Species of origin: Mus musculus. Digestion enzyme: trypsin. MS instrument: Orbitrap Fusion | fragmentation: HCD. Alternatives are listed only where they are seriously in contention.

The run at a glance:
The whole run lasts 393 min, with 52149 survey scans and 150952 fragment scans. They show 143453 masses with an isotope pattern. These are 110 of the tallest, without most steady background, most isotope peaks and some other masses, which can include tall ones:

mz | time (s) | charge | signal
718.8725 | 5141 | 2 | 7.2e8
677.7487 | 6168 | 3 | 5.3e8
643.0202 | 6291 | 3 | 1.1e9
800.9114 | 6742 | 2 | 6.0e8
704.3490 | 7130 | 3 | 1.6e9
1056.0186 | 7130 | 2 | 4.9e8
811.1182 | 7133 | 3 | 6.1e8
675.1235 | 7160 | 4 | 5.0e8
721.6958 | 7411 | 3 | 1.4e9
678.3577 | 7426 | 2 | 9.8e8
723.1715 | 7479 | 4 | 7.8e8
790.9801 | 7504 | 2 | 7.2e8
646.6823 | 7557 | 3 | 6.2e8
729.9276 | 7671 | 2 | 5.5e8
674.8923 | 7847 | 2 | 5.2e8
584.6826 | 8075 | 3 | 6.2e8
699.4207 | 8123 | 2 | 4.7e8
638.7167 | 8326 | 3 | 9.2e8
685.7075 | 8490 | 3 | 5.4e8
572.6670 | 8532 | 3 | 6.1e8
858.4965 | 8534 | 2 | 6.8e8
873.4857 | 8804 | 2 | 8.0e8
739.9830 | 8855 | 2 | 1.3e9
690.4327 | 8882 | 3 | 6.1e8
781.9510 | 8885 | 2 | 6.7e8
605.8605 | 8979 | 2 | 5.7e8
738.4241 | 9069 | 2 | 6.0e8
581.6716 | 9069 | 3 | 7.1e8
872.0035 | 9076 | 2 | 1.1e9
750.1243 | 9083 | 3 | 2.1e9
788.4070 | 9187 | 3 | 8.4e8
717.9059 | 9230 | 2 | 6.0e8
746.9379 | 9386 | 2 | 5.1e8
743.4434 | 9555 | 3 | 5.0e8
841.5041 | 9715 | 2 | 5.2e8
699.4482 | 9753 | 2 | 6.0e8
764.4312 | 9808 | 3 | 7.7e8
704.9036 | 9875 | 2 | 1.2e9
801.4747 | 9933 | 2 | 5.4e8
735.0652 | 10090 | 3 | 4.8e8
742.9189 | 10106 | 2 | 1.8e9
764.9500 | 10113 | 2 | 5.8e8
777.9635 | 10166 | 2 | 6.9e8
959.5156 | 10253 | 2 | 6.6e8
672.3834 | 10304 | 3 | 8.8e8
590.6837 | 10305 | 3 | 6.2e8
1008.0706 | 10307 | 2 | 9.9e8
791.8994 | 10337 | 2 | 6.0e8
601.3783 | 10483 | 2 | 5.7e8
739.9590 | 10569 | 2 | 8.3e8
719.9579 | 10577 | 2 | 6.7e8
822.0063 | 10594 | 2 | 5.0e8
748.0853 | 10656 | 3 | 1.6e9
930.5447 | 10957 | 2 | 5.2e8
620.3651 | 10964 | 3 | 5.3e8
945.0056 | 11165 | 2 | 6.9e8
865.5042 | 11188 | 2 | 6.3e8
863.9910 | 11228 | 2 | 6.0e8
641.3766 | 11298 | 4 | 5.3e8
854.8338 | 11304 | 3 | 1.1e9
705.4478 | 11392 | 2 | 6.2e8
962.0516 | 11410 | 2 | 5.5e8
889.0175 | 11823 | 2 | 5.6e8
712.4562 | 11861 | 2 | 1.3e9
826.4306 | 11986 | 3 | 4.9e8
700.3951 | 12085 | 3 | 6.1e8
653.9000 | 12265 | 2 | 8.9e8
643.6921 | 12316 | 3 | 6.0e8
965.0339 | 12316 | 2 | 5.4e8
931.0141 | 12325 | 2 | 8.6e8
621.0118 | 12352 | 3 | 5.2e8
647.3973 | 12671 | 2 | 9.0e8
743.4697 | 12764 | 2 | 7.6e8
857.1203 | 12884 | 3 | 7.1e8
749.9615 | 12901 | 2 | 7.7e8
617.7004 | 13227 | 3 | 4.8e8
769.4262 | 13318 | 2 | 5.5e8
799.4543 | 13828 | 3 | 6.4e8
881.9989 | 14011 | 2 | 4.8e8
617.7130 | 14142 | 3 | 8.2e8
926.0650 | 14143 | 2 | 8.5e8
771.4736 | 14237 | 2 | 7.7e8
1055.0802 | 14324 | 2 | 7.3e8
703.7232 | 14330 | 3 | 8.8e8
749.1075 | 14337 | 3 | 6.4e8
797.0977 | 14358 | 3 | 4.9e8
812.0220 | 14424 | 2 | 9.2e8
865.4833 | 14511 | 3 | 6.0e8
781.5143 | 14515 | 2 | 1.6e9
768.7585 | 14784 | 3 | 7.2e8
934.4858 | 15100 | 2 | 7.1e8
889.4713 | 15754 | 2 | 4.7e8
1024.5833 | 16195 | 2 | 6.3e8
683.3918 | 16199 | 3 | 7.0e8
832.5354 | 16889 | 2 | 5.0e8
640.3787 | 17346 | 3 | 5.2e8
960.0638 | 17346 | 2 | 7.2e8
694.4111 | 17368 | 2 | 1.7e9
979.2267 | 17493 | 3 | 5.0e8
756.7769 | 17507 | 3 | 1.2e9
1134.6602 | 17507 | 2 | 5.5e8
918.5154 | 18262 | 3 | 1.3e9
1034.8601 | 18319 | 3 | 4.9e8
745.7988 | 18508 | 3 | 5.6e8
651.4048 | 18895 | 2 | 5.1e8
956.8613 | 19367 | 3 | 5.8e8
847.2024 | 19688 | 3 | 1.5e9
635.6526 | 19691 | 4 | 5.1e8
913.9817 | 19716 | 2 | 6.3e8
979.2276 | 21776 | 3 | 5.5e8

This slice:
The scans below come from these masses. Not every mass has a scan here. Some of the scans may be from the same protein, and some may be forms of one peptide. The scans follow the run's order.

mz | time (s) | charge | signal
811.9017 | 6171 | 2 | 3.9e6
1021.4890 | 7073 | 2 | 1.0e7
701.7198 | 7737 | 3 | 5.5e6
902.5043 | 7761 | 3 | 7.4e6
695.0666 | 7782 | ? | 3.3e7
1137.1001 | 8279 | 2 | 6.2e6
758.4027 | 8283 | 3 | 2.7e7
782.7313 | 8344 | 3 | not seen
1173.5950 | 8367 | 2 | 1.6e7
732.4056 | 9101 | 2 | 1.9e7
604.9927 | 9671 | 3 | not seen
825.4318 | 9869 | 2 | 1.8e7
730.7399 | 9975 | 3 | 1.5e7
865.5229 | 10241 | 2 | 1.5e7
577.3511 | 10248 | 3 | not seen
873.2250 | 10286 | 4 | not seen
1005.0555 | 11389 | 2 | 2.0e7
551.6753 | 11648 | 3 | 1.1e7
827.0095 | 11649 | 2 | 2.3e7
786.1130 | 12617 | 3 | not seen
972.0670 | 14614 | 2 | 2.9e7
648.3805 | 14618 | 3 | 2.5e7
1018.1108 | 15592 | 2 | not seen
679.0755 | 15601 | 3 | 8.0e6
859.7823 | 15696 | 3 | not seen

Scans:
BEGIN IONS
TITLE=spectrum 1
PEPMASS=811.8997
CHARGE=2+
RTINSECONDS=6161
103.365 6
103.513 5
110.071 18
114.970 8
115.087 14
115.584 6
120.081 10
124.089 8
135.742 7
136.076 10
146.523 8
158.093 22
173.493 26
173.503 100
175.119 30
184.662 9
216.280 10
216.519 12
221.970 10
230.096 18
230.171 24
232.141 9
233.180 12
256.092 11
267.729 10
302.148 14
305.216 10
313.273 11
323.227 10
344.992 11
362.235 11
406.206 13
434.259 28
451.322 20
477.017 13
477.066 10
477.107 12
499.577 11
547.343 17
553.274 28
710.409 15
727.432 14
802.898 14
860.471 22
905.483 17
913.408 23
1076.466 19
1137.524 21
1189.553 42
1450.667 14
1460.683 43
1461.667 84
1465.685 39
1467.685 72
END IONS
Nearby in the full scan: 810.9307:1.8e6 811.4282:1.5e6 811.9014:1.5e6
Proposed sequence: [TMTpro]-ELYSSGEFSSGR (prob. 90%)
What each peak is: 1189.55 [y11] | 175.12 [y1] | 434.26 [b1] | 553.27 [y5] | 913.41 [y9] | 158.09 [y1-NH3] | 1076.47 [y10] | 547.34 [b2] | 710.41 [b3] | 802.90 [p-H2O++] | 302.15 [y3-NH3] | 406.21 [y4] | 120.08 [imm. F] | 305.22 [tag ion] | 136.08 [imm. Y] | 232.14 [y2]

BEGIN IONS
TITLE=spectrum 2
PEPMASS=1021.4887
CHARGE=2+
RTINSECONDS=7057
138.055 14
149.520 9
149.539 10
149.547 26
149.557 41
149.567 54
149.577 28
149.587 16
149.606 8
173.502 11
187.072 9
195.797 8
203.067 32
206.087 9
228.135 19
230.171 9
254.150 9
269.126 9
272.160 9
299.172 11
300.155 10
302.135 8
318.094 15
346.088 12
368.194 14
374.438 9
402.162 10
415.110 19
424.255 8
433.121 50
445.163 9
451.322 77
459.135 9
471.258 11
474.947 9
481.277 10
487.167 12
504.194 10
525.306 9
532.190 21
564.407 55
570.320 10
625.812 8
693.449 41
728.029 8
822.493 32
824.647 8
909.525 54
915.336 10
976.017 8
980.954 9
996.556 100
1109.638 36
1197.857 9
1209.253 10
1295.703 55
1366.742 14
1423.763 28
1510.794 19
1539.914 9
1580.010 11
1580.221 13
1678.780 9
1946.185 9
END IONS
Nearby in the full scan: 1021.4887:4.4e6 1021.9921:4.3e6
Proposed sequence: SDDDVSGAGELSSEELK[TMTpro] (prob. 99%)
What each peak is: 996.56 [y6] | 451.32 [y1] | 1295.70 [y9] | 564.41 [y2] | 909.53 [y5] | 433.12 [b4] | 693.45 [y3] | 1109.64 [y7] | 822.49 [y4] | 203.07 [b2] | 1423.76 [y11] | 532.19 [b5] | 415.11 [b4-H2O] | 1510.79 [y12] | 318.09 [b3] | 1366.74 [y10] | 346.09 [internal DDD] | 300.16 [internal GEL] | 915.34 [b10-H2O] | 504.19 [a5] | 187.07 [internal GE] | 302.14 [internal DVS]

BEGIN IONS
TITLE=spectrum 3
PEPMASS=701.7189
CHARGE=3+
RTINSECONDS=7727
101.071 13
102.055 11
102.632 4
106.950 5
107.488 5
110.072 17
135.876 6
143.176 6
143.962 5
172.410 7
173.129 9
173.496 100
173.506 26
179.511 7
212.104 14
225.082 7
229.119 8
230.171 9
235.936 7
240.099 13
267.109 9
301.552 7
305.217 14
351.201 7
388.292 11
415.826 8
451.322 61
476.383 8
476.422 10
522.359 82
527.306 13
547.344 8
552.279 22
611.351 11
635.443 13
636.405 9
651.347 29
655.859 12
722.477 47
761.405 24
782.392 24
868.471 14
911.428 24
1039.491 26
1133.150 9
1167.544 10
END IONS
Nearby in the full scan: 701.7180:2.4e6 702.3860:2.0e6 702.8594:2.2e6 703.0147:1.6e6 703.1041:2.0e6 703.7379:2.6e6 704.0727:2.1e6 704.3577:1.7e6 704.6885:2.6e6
Proposed sequence: TAIHEVMEQQTISIAK[TMTpro] (prob. 99%)
What each peak is: 522.36 [y2] | 451.32 [y1] | 722.48 [y4] | 651.35 [b6] | 1039.49 [b9] | 782.39 [b7] | 911.43 [b8] | 552.28 [b5] | 110.07 [imm. H] | 305.22 [tag ion] | 635.44 [y3] | 101.07 [imm. Q] | 102.06 [imm. E] | 1167.54 [b10] | 267.11 [internal HE] | 229.12 [internal EV]

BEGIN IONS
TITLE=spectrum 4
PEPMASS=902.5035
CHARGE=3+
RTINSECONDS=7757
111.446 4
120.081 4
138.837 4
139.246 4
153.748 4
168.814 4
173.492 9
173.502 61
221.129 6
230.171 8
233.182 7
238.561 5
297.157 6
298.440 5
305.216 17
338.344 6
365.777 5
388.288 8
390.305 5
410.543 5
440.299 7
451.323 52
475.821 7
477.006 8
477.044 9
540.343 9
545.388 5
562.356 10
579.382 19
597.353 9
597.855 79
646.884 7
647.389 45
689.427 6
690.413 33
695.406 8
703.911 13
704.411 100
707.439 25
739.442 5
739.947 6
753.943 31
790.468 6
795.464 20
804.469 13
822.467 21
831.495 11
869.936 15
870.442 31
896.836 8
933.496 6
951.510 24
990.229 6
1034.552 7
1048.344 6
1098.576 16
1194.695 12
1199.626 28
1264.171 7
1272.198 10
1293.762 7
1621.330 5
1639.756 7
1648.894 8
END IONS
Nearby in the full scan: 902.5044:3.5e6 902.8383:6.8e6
Proposed sequence: [TMTpro]-K[TMTpro]AAAEDVNVTFEDQQK[TMTpro] (prob. 99%)
What each peak is: 704.41 [b8++] | 597.86 [b6++] | 451.32 [y1] | 647.39 [b7++] | 690.41 [y3-NH3] | 753.94 [b9++] | 1199.63 [y7] | 707.44 [y3] | 951.51 [y5] | 822.47 [y4] | 795.46 [b10-H2O++] | 579.38 [y2] | 305.22 [tag ion] | 1098.58 [y6] | 869.94 [y12-NH3++] | 804.47 [b10++] | 1194.70 [b6] | 562.36 [y2-NH3] | 540.34 [b5++] | 896.84 [p-NH3+++] | 695.41 [b8-H2O++] | 475.82 [b4++] | 1293.76 [b7] | 440.30 [b3++] | 933.50 [y5-H2O] | 689.43 [y3-H2O] | 120.08 [imm. F]

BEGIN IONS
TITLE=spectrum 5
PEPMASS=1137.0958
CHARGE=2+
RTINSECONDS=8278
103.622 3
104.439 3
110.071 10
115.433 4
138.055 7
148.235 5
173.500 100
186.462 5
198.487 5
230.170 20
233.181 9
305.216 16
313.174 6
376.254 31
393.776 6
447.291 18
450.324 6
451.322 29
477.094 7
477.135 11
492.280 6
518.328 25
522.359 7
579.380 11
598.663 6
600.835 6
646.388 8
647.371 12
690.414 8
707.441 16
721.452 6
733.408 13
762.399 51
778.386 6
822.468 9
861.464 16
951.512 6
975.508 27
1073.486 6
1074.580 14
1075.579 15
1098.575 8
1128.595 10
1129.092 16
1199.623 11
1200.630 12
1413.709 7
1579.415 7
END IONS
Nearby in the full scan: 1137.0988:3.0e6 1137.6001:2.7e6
Against scan 4, the neutral mass is about 432.31 Da lighter. Recurring here: scan 4's y1, y2, y3, y4, y5, y6 and y7. Moved by the same mass: that scan's b6 to 762.40 (b5 here), b7 to 861.46 (b6 here).
Proposed sequence: [TMTpro]-AAAEDVNVTFEDQQK[TMTpro] (prob. 99%)
What each peak is: 762.40 [b5] | 376.25 [b1] | 451.32 [y1] | 975.51 [b7] | 518.33 [b3] | 447.29 [b2] | 861.46 [b6] | 707.44 [y3] | 1129.09 [p-NH3++ M+1] | 305.22 [tag ion] | 1075.58 [b8 M+1] | 1074.58 [b8] | 647.37 [b4] | 1200.63 [y7 M+1] | 579.38 [y2] | 1199.62 [y7] | 1128.60 [p-NH3++] | 822.47 [y4] | 690.41 [y3-NH3] | 1098.58 [y6] | 951.51 [y5]

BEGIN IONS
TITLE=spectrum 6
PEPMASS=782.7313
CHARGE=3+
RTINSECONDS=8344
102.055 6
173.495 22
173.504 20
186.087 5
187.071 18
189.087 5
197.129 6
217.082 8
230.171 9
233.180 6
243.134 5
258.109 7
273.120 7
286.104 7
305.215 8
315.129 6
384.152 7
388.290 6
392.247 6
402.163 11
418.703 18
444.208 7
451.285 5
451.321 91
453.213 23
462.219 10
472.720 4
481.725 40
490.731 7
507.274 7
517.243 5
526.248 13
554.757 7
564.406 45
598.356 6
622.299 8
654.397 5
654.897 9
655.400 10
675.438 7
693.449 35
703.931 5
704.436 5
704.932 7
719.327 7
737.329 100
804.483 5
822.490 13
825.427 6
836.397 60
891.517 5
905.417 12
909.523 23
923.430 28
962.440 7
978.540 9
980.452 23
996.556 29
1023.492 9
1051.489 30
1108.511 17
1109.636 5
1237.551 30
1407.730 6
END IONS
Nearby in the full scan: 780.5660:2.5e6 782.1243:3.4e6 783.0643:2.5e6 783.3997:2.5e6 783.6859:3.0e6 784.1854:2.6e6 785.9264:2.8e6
Against scan 2, this peptide measures about 304.21 Da heavier. Recurring here: scan 2's y1, y2, y3, y4, y5, y6 and y7. Moved by the same mass: that scan's b2 to 507.27, b3 to 622.30, b4 to 737.33, b5 to 836.40.
Proposed sequence: [TMTpro]-SDDDVSGAGELSSEELK[TMTpro] (prob. 99%)
What each peak is: 737.33 [b4] | 451.32 [y1] | 836.40 [b5] | 564.41 [y2] | 693.45 [y3] | 1051.49 [b8] | 1237.55 [b10] | 996.56 [y6] | 923.43 [b6] | 909.52 [y5] | 980.45 [b7] | 187.07 [internal GE] | 1108.51 [b9] | 822.49 [y4] | 905.42 [b6-H2O] | 1023.49 [a8] | 978.54 [y6-H2O] | 622.30 [b3] | 305.22 [tag ion] | 217.08 [internal SE] | 258.11 [internal AGE] | 962.44 [b7-H2O] | 507.27 [b2] | 675.44 [y3-H2O] | 273.12 [internal SGAG] | 392.25 [b1] | 102.06 [imm. E] | 315.13 [internal GAGE] | 186.09 [internal GAG] | 1109.64 [y7] | 804.48 [y4-H2O] | 891.52 [y5-H2O] | 243.13 [internal EL] | 189.09 [internal SE-CO]

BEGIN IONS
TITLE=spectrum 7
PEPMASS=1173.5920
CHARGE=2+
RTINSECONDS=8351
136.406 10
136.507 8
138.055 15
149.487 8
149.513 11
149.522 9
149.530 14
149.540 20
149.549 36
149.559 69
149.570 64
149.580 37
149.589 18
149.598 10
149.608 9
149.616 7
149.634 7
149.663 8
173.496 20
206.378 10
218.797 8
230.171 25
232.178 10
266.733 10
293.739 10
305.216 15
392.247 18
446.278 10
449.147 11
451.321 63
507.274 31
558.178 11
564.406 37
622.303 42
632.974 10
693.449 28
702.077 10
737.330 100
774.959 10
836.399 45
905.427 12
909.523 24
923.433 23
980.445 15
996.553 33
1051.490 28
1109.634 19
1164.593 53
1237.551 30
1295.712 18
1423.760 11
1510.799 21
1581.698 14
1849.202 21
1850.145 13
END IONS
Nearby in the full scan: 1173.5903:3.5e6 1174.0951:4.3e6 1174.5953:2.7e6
The same neutral mass as scan 6, at another charge and at about the same time. The peaks in common include that scan's b8, b10, y1, y2, y3, y5, y6 and y7.
Proposed sequence: [TMTpro]-SDDDVSGAGELSSEELK[TMTpro] (prob. 99%)
What each peak is: 737.33 [b4] | 451.32 [y1] | 1164.59 [p-H2O++] | 836.40 [b5] | 622.30 [b3] | 564.41 [y2] | 996.55 [y6] | 507.27 [b2] | 1237.55 [b10] | 693.45 [y3] | 1051.49 [b8] | 909.52 [y5] | 923.43 [b6] | 1510.80 [y12] | 1109.63 [y7] | 392.25 [b1] | 1295.71 [y9] | 980.45 [b7] | 305.22 [tag ion] | 905.43 [b6-H2O] | 1423.76 [y11]

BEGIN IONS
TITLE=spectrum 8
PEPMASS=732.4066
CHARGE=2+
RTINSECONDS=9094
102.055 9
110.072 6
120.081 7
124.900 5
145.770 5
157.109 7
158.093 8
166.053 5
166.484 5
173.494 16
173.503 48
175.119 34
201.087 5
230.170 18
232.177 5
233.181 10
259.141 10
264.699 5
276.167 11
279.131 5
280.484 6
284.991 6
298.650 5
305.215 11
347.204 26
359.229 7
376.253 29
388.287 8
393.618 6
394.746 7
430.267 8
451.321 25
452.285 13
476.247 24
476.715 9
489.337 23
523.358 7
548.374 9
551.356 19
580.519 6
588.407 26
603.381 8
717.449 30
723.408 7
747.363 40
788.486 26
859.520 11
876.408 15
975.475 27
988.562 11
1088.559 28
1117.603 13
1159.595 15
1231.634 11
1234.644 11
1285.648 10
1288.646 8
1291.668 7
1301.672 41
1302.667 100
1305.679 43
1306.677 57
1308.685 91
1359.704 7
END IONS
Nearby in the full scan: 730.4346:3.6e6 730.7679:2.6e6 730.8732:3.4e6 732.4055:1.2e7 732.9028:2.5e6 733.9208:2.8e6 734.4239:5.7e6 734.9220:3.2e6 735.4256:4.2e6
Proposed sequence: [TMTpro]-ALVEAAEEATR (prob. 99%)
What each peak is: 747.36 [y7] | 175.12 [y1] | 717.45 [b4] | 376.25 [b1] | 1088.56 [y10] | 975.48 [y9] | 347.20 [y3] | 588.41 [b3] | 788.49 [b5] | 476.25 [y4] | 489.34 [b2] | 876.41 [y8] | 1117.60 [b8] | 988.56 [b7] | 276.17 [y2] | 859.52 [b6] | 305.22 [tag ion] | 259.14 [y2-NH3] | 102.06 [imm. E] | 158.09 [y1-NH3] | 157.11 [y1-H2O] | 723.41 [p-H2O++]

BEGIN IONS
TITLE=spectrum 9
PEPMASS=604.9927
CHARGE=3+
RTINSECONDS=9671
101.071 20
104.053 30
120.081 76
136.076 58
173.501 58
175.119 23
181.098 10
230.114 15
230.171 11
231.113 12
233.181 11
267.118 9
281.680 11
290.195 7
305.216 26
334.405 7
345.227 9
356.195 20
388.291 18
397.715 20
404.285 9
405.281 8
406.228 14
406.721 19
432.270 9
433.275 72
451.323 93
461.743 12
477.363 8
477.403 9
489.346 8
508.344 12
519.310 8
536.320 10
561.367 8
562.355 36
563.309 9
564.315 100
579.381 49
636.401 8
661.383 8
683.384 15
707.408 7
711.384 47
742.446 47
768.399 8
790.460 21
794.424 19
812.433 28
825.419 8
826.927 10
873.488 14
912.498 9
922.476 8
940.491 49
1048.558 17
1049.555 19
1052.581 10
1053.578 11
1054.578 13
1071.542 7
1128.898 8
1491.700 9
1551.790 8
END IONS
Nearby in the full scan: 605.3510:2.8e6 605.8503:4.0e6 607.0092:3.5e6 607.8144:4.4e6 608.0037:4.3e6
Proposed sequence: [TMTpro]-QMFTQMYQK[TMTpro] (prob. 99%)
What each peak is: 564.32 [b2] | 451.32 [y1] | 120.08 [imm. F] | 433.28 [b1] | 136.08 [imm. Y] | 579.38 [y2] | 940.49 [b5] | 742.45 [y3] | 711.38 [b3] | 562.36 [y2-NH3] | 104.05 [imm. M] | 812.43 [b4] | 305.22 [tag ion] | 101.07 [imm. Q] | 794.42 [b4-H2O] | 230.11 [internal TQ] | 683.38 [a3] | 873.49 [y4] | 281.68 [y2-NH3++] | 536.32 [a2] | 912.50 [a5] | 405.28 [a1] | 561.37 [y2-H2O] | 922.48 [b5-H2O] | 1071.54 [b6] | 290.20 [y2++]

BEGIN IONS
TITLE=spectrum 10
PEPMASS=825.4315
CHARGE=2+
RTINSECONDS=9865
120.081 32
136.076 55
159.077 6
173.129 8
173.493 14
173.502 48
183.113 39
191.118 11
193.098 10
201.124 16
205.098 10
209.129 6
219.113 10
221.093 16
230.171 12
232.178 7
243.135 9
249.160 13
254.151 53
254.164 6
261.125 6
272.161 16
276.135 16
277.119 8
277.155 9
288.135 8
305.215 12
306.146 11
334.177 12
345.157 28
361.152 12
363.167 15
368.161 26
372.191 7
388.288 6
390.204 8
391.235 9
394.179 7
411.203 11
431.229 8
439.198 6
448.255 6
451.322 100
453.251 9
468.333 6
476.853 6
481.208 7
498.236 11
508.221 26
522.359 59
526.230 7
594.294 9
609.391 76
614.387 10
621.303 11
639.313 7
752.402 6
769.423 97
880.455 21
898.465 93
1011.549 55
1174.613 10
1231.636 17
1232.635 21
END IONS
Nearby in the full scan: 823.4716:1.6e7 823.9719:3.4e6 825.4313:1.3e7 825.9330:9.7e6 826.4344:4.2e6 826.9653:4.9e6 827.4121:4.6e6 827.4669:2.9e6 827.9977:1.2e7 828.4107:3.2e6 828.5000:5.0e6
Proposed sequence: ISAFGYLEC[Carbamidomethyl]SAK[TMTpro] (prob. 99%)
What each peak is: 451.32 [y1] | 769.42 [y4] | 898.47 [y5] | 609.39 [y3] | 522.36 [y2] | 136.08 [imm. Y] | 1011.55 [y6] | 254.15 [b3-H2O] | 183.11 [b2-H2O] | 120.08 [imm. F] | 368.16 [internal FGY] | 880.46 [y5-H2O] | 1232.64 [y8 M+1] | 1231.64 [y8] | 276.14 [internal AFG] | 221.09 [internal GY] | 201.12 [b2] | 272.16 [b3] | 363.17 [internal SAFG] | 249.16 [internal YL-CO] | 334.18 [internal GYL] | 305.22 [tag ion] | 306.15 [internal SAF] | 621.30 [b6-H2O] | 191.12 [internal AF-CO] | 1174.61 [y7] | 219.11 [internal AF] | 205.10 [internal FG] | 193.10 [internal GY-CO] | 243.14 [internal LE] | 277.16 [internal YL] | 288.14 [internal SAF-H2O] | 173.13 [a2] | 639.31 [b6] | 159.08 [internal SA] | 439.20 [internal AFGY] | 752.40 [b7]

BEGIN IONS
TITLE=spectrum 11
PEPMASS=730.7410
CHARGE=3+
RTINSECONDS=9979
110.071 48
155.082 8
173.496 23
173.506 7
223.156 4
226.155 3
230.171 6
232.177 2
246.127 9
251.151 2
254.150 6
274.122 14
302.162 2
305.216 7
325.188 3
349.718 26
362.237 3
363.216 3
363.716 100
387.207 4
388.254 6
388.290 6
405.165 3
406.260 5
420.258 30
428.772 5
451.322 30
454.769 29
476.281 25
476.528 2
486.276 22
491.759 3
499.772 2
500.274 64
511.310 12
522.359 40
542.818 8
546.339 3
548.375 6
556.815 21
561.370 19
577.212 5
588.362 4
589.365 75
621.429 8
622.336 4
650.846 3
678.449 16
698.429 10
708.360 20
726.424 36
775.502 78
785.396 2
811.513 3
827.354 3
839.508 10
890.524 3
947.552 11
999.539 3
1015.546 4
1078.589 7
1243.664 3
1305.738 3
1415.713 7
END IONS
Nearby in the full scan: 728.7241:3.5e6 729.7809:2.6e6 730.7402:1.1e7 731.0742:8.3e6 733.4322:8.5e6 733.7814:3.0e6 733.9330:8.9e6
Proposed sequence: [TMTpro]-GNIHIC[Carbamidomethyl]LMGDPGVAK[TMTpro] (prob. 99%)
What each peak is: 363.72 [b4++] | 775.50 [y5] | 589.37 [b3] | 500.27 [b6++] | 110.07 [imm. H] | 522.36 [y2] | 726.42 [b4] | 451.32 [y1] | 420.26 [b5++] | 476.28 [b2] | 556.82 [b7++] | 708.36 [b10++] | 561.37 [a3] | 678.45 [y4] | 274.12 [internal IC[Carbamidomethyl]] | 947.55 [y7] | 839.51 [b5] | 698.43 [a4] | 246.13 [internal IC[Carbamidomethyl]-CO] | 621.43 [y3] | 155.08 [internal PG] | 305.22 [tag ion] | 1078.59 [y8] | 1415.71 [b10] | 254.15 [internal PGV] | 388.25 [y5++] | 387.21 [internal IC[Carbamidomethyl]L] | 223.16 [internal IH-CO] | 622.34 [b8++] | 405.17 [internal C[Carbamidomethyl]LM] | 650.85 [b9++] | 811.51 [a5] | 325.19 [internal PGVA] | 362.24 [b1] | 1243.66 [b8] | 999.54 [b6] | 491.76 [b6-NH3++] | 890.52 [y6] | 785.40 [b12++] | 251.15 [internal IH]

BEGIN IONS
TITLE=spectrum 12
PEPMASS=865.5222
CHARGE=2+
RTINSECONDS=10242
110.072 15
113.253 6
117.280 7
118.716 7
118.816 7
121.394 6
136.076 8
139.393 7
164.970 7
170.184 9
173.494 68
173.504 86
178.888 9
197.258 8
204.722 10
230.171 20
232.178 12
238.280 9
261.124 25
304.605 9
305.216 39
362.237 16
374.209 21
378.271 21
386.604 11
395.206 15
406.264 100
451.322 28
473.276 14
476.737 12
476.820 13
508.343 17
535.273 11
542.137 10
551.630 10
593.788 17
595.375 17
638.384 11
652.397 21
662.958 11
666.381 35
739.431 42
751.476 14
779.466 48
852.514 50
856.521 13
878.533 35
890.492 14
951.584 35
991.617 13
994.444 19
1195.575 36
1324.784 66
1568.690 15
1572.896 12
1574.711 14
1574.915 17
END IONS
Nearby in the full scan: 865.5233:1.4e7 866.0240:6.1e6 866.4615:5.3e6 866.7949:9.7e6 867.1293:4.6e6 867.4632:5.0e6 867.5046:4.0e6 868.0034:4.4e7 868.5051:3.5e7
Proposed sequence: [TMTpro]-TPYIVLSGSGK[TMTpro] (prob. 99%)
What each peak is: 406.26 [b1] | 1324.78 [y10] | 852.51 [y6] | 779.47 [b4] | 739.43 [y5] | 305.22 [tag ion] | 666.38 [b3] | 878.53 [b5] | 951.58 [y7] | 451.32 [y1] | 261.12 [internal PY] | 378.27 [a1] | 652.40 [y4] | 374.21 [internal PYI] | 508.34 [y2] | 595.38 [y3] | 473.28 [internal PYIV] | 991.62 [b6] | 856.52 [p-H2O++] | 638.38 [a3] | 136.08 [imm. Y]

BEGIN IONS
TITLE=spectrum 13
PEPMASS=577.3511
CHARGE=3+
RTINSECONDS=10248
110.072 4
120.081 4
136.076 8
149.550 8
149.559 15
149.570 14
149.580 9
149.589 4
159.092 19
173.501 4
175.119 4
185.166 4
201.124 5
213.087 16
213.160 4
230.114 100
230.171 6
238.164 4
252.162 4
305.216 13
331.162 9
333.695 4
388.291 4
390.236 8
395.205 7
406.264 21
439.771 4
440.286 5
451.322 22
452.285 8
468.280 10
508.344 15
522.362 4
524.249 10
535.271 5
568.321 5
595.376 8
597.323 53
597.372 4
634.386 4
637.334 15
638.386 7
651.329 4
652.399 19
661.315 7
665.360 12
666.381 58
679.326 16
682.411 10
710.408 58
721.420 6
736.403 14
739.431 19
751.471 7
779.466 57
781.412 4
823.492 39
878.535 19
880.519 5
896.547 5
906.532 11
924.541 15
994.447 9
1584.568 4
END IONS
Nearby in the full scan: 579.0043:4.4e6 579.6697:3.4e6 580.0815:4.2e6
Same neutral mass as scan 12, at another charge and at about the same time. Shared peaks include scan 12's b3, b4, b5, y1, y2, y3, y4 and y5.
Proposed sequence: [TMTpro]-TPYIVLSGSGK[TMTpro] (prob. 99%)
What each peak is: 666.38 [b3] | 779.47 [b4] | 451.32 [y1] | 406.26 [b1] | 652.40 [y4] | 739.43 [y5] | 878.54 [b5] | 508.34 [y2] | 305.22 [tag ion] | 595.38 [y3] | 136.08 [imm. Y] | 751.47 [a4] | 638.39 [a3] | 721.42 [y5-H2O] | 634.39 [y4-H2O]

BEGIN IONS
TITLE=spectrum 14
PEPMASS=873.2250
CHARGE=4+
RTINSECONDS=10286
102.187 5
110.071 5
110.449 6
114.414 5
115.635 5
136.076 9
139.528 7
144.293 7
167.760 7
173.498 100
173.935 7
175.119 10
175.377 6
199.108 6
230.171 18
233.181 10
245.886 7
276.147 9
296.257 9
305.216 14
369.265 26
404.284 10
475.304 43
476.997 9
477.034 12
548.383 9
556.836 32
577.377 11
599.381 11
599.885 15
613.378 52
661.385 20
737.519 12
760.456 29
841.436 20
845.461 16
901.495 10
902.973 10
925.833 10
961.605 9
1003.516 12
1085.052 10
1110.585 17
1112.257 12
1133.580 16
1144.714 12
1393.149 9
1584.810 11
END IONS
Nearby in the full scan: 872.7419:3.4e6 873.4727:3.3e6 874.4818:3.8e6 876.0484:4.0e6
Proposed sequence: [TMTpro]-K[TMTpro]PDYLPYAEDESVDDLAQQK[TMTpro]PR (prob. 90%)
What each peak is: 613.38 [b5++] | 475.30 [b3++] | 556.84 [b4++] | 369.27 [b1++] | 845.46 [y12++] | 305.22 [tag ion] | 1144.71 [y7] | 737.52 [b1] | 175.12 [y1] | 902.97 [y13++] | 136.08 [imm. Y]

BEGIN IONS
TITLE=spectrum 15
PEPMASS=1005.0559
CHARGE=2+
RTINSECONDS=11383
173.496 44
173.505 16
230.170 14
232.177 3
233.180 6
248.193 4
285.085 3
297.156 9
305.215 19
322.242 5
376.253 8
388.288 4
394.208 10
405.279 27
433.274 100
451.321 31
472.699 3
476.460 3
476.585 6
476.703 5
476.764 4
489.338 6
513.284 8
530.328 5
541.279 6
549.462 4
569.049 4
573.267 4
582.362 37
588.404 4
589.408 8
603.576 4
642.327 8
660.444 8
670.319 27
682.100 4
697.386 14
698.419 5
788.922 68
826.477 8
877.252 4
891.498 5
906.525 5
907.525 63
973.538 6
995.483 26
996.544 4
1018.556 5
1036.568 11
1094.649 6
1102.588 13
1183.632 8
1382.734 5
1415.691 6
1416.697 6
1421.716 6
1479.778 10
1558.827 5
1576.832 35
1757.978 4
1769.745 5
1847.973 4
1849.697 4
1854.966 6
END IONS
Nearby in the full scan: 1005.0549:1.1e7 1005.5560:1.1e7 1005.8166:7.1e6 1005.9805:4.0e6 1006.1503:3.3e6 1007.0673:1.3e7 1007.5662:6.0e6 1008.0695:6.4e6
Proposed sequence: [TMTpro]-QPPAQFEPLDMK[TMTpro] (prob. 99%)
What each peak is: 433.27 [b1] | 788.92 [y11++] | 907.53 [y5] | 582.36 [y2] | 1576.83 [y11] | 451.32 [y1] | 670.32 [internal PPAQFE] | 405.28 [a1] | 305.22 [tag ion] | 697.39 [y3] | 1102.59 [b7] | 1036.57 [y6] | 394.21 [internal PPAQ] | 1479.78 [y10] | 297.16 [internal PAQ] | 1183.63 [y7] | 826.48 [b5] | 973.54 [b6] | 541.28 [internal PPAQF] | 1382.73 [y9] | 698.42 [b4] | 1018.56 [y6-H2O] | 1558.83 [y11-H2O] | 530.33 [b2] | 996.54 [p-NH3++] | 573.27 [internal PAQFE]

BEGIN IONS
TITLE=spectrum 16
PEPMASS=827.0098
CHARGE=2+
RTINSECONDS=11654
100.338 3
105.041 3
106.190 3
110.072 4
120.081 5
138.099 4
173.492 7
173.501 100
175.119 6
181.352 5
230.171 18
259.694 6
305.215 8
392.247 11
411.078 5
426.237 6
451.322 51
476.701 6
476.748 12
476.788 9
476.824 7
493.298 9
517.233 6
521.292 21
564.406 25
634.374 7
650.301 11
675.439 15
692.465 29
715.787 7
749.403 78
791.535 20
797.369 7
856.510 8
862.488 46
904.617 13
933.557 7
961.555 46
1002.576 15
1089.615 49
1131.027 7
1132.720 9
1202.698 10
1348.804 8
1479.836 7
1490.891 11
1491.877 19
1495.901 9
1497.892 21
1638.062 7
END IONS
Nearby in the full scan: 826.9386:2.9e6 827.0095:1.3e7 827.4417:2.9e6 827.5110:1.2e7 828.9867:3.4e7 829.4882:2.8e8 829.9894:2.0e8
Proposed sequence: [TMTpro]-SEIDLVQIK[TMTpro] (prob. 99%)
What each peak is: 749.40 [b4] | 451.32 [y1] | 1089.62 [b7] | 862.49 [b5] | 961.56 [b6] | 692.47 [y3] | 564.41 [y2] | 521.29 [b2] | 791.54 [y4] | 675.44 [y3-NH3] | 904.62 [y5] | 392.25 [b1] | 1202.70 [b8] | 493.30 [a2] | 1132.72 [y7] | 305.22 [tag ion] | 933.56 [a6] | 634.37 [b3]

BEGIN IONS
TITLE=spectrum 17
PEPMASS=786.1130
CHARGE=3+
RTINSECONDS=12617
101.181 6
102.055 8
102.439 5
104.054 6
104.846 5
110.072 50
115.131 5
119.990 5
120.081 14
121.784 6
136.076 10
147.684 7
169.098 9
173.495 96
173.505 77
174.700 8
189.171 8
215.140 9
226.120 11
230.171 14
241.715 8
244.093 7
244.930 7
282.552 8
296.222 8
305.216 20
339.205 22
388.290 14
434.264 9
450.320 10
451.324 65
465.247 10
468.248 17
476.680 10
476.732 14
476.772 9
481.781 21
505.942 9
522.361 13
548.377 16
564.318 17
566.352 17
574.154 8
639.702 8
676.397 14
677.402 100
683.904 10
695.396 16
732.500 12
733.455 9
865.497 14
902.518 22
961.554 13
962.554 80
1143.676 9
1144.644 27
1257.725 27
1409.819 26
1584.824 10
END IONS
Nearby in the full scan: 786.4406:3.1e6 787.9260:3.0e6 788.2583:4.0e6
Proposed sequence: [TMTpro]-C[Carbamidomethyl]VLPQLELHPGLEDK[TMTpro] (prob. 99%)
What each peak is: 677.40 [b3] | 962.55 [y6] | 451.32 [y1] | 110.07 [imm. H] | 1144.64 [b7] | 1257.73 [b8] | 902.52 [b5] | 339.21 [internal LPQ] | 481.78 [y6++] | 305.22 [tag ion] | 566.35 [y2] | 564.32 [b2] | 468.25 [internal PQLE] | 695.40 [y3] | 865.50 [y5] | 226.12 [internal PQ] | 465.25 [b1] | 102.06 [imm. E]

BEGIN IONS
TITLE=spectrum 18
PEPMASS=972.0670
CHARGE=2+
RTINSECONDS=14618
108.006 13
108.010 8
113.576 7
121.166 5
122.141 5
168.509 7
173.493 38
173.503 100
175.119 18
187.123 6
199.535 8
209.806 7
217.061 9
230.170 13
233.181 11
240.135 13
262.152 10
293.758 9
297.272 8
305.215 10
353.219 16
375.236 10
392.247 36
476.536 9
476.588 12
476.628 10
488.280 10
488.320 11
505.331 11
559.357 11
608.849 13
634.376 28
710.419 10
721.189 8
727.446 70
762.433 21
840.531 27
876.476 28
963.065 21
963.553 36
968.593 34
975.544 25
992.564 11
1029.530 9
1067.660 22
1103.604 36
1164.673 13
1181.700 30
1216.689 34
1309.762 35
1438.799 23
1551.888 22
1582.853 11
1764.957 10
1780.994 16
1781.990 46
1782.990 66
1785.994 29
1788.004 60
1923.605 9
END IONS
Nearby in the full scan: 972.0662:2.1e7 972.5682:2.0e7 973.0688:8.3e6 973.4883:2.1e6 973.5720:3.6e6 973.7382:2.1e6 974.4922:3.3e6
Proposed sequence: [TMTpro]-SLEQNVQLPAALLSR (prob. 99%)
What each peak is: 727.45 [y7] | 392.25 [b1] | 1103.60 [b7] | 963.55 [p-NH3++] | 1309.76 [y12] | 968.59 [y9] | 1216.69 [b8] | 1181.70 [y11] | 876.48 [b5] | 634.38 [b3] | 840.53 [y8] | 975.54 [b6] | 1438.80 [y13] | 1067.66 [y10] | 1551.89 [y14] | 762.43 [b4] | 963.07 [p-H2O++] | 175.12 [y1] | 353.22 [internal LPAA] | 1164.67 [y11-NH3] | 240.14 [internal PAA] | 559.36 [y5] | 488.32 [y4] | 505.33 [b2] | 375.24 [y3] | 710.42 [y7-NH3] | 305.22 [tag ion] | 262.15 [y2]

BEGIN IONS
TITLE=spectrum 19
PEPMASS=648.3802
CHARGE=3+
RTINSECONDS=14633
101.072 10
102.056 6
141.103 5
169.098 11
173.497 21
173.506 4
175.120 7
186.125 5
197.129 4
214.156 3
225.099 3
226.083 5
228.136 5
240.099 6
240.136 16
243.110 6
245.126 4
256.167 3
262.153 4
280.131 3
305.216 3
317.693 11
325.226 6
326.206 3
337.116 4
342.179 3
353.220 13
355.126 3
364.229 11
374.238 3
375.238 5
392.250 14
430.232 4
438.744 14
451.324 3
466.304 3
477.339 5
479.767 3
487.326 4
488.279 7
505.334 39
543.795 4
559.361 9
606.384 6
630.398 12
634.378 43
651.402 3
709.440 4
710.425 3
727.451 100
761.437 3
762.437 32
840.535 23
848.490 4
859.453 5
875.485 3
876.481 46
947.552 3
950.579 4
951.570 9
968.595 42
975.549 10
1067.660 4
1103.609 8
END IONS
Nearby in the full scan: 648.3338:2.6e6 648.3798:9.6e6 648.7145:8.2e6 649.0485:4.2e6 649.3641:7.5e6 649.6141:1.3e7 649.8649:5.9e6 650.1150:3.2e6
The same neutral mass as scan 18, at another charge and at about the same time. Shared peaks include that scan's y1, y2, y3, y5, y7, y8, y9 and y10.
Proposed sequence: [TMTpro]-SLEQNVQLPAALLSR (prob. 99%)
What each peak is: 727.45 [y7] | 876.48 [b5] | 634.38 [b3] | 968.60 [y9] | 505.33 [b2] | 762.44 [b4] | 840.54 [y8] | 240.14 [internal PAA] | 392.25 [b1] | 353.22 [internal LPAA] | 630.40 [y6] | 364.23 [y7++] | 169.10 [internal PA] | 975.55 [b6] | 101.07 [imm. Q] | 951.57 [y9-NH3] | 559.36 [y5] | 1103.61 [b7] | 175.12 [y1] | 102.06 [imm. E] | 606.38 [a3] | 243.11 [internal QN] | 141.10 [internal PA-CO] | 477.34 [a2] | 228.14 [internal VQ] | 859.45 [b5-NH3] | 375.24 [y3] | 1067.66 [y10] | 487.33 [b2-H2O] | 848.49 [a5] | 709.44 [y7-H2O] | 245.13 [y2-NH3] | 950.58 [y9-H2O] | 262.15 [y2] | 342.18 [internal QNV] | 710.43 [y7-NH3] | 466.30 [internal PAALL] | 256.17 [internal AAL] | 305.22 [tag ion] | 947.55 [a6]

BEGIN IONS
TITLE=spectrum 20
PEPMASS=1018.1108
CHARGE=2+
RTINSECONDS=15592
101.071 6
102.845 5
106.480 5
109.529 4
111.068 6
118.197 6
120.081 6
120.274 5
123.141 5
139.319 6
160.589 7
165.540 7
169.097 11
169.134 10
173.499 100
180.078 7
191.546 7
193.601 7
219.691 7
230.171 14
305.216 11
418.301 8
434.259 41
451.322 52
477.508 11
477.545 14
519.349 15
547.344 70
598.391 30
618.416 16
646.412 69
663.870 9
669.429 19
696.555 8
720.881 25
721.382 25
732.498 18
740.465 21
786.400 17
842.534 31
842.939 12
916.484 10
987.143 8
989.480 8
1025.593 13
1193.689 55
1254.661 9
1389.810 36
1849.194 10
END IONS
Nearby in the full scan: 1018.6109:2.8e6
Proposed sequence: [TMTpro]-EIVPVPAEGVAAFK[TMTpro] (prob. 99%)
What each peak is: 547.34 [b2] | 646.41 [b3] | 1193.69 [y9] | 451.32 [y1] | 434.26 [b1] | 1389.81 [y11] | 842.53 [b5] | 598.39 [y2] | 740.47 [y4] | 669.43 [y3] | 618.42 [a3] | 519.35 [a2] | 1025.59 [y7] | 305.22 [tag ion] | 169.10 [internal PA] | 120.08 [imm. F]

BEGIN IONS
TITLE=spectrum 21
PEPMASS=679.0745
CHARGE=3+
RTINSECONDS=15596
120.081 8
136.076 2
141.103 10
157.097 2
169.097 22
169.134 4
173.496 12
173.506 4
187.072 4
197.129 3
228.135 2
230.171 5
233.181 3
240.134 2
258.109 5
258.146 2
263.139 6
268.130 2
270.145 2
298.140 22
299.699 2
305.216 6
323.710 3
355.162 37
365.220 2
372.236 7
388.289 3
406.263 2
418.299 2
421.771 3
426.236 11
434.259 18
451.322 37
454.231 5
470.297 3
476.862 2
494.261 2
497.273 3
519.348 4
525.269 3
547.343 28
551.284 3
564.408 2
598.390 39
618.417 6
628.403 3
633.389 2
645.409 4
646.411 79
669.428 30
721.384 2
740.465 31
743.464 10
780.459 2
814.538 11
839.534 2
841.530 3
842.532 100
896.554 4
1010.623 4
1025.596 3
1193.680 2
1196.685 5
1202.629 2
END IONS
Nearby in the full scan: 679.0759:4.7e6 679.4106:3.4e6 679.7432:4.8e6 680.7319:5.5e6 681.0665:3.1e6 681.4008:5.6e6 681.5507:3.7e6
Same neutral mass as scan 20, in a different charge state and at about the same time. Recurring here: scan 20's b3, b5, y1, y2, y3, y4, y7 and y9.
Proposed sequence: [TMTpro]-EIVPVPAEGVAAFK[TMTpro] (prob. 99%)
What each peak is: 842.53 [b5] | 646.41 [b3] | 598.39 [y2] | 451.32 [y1] | 355.16 [internal PAEG] | 740.47 [y4] | 669.43 [y3] | 547.34 [b2] | 298.14 [internal PAE] | 169.10 [internal PA] | 434.26 [b1] | 814.54 [a5] | 743.46 [b4] | 141.10 [internal PA-CO] | 120.08 [imm. F] | 305.22 [tag ion] | 618.42 [a3] | 454.23 [internal PAEGV] | 1196.69 [b9] | 258.11 [internal AEG] | 896.55 [y6] | 187.07 [internal EG] | 169.13 [internal VP-CO] | 519.35 [a2] | 1010.62 [b7] | 551.28 [internal PVPAEG] | 628.40 [b3-H2O] | 197.13 [internal VP] | 525.27 [internal PAEGVA] | 1025.60 [y7] | 228.14 [internal GVA] | 299.70 [y2++] | 157.10 [internal GV] | 406.26 [a1] | 839.53 [y5] | 1193.68 [y9] | 494.26 [internal PVPAE] | 365.22 [internal PVPA]

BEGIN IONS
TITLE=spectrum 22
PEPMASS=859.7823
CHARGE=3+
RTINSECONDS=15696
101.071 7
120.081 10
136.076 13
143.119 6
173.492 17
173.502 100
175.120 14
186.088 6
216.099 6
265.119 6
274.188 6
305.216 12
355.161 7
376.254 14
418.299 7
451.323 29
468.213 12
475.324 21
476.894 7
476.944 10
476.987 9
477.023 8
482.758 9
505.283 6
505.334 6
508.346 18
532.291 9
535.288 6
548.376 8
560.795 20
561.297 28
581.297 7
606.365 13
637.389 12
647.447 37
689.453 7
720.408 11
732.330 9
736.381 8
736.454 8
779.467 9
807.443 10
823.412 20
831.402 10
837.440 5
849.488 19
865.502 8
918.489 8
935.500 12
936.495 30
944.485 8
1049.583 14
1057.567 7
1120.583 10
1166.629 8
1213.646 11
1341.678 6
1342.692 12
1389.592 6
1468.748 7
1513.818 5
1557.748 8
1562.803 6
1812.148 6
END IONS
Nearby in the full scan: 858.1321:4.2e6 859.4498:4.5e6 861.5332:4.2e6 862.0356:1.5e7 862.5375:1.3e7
Proposed sequence: [TMTpro]-ITGLC[Carbamidomethyl]PYGPQEILVADEQNR (prob. 98%)
What each peak is: 849.49 [b5] | 175.12 [y1] | 136.08 [imm. Y] | 305.22 [tag ion] | 831.40 [y7] | 732.33 [y6] | 548.38 [a3] | 1166.63 [b8] | 944.49 [y8] | 1057.57 [y9] | 689.45 [b4] | 418.30 [b1] | 101.07 [imm. Q] | 1468.75 [y13]
Probably mixed in: [TMTpro]-AVMNSQQGIEYILSNQGYVR (3+), giving 274.19 [y2] | 475.32 [b2] | 606.37 [b3] | 720.41 [b4] | 736.38 [y6] | 807.44 [b5] | 823.41 [y7] | 935.50 [b6] | 936.50 [y8] | 1049.58 [y9] | 1120.58 [b8] | 1341.68 [y11]

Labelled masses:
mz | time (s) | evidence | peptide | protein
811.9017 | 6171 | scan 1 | [TMTpro]-ELYSSGEFSSGR | Ints4
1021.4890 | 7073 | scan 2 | SDDDVSGAGELSSEELK[TMTpro] | Mcm7
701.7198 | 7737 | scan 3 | TAIHEVMEQQTISIAK[TMTpro] | Mcm7
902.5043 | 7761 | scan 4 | [TMTpro]-K[TMTpro]AAAEDVNVTFEDQQK[TMTpro] | Pfdn4
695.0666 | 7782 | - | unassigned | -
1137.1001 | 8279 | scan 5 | [TMTpro]-AAAEDVNVTFEDQQK[TMTpro] | Pfdn4
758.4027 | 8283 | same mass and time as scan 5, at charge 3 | [TMTpro]-AAAEDVNVTFEDQQK[TMTpro] | Pfdn4
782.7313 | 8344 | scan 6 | [TMTpro]-SDDDVSGAGELSSEELK[TMTpro] | Mcm7
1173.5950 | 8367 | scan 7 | [TMTpro]-SDDDVSGAGELSSEELK[TMTpro] | Mcm7
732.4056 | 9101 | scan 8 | [TMTpro]-ALVEAAEEATR | Trim56
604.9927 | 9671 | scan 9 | [TMTpro]-QMFTQMYQK[TMTpro] | Anxa7
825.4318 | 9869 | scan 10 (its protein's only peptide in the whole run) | ISAFGYLEC[Carbamidomethyl]SAK[TMTpro] | Rhoc (rests on one peptide)
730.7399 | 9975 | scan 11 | [TMTpro]-GNIHIC[Carbamidomethyl]LMGDPGVAK[TMTpro] | Mcm7
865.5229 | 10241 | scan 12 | [TMTpro]-TPYIVLSGSGK[TMTpro] | Sart1
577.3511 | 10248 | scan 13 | [TMTpro]-TPYIVLSGSGK[TMTpro] | Sart1
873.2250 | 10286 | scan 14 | [TMTpro]-K[TMTpro]PDYLPYAEDESVDDLAQQK[TMTpro]PR | Sart1
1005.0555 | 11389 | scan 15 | [TMTpro]-QPPAQFEPLDMK[TMTpro] | Mcm7
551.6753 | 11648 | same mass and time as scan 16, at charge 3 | [TMTpro]-SEIDLVQIK[TMTpro] | Anxa7
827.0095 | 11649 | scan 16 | [TMTpro]-SEIDLVQIK[TMTpro] | Anxa7
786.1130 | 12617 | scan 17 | [TMTpro]-C[Carbamidomethyl]VLPQLELHPGLEDK[TMTpro] | Trim56
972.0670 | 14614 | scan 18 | [TMTpro]-SLEQNVQLPAALLSR | Mcm7
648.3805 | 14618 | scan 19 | [TMTpro]-SLEQNVQLPAALLSR | Mcm7
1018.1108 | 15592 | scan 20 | [TMTpro]-EIVPVPAEGVAAFK[TMTpro] | Trim56
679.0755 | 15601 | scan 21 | [TMTpro]-EIVPVPAEGVAAFK[TMTpro] | Trim56
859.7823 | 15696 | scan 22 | [TMTpro]-ITGLC[Carbamidomethyl]PYGPQEILVADEQNR | Trim56

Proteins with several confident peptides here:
- Scans 2, 3, 6, 7, 11, 15, 18 and 19: 5 peptides of DNA replication licensing factor MCM7 (Mcm7, Q61881). These scans cover residues 309-325, 373-387, 456-471, 500-514 and 546-557 of its 719 residues.
- Scans 4 and 5: 2 peptides of Prefoldin subunit 4 (Pfdn4, Q3UWL8). These scans cover residues 7-22 of its 134 residues.
- Scans 8, 17, 20, 21 and 22: 4 peptides of E3 ubiquitin-protein ligase TRIM56 (Trim56, Q80VI1). These scans cover residues 61-74, 279-289, 347-361 and 489-508 of its 734 residues.
- Scans 9 and 16: 2 peptides of Annexin A7 (Anxa7, Q07076). These scans cover residues 422-439 of its 463 residues.
- Scans 12, 13 and 14: 2 peptides of U4/U6.U5 tri-snRNP-associated protein 1 (Sart1, Q9Z315). These scans cover residues 310-331 and 787-797 of its 806 residues.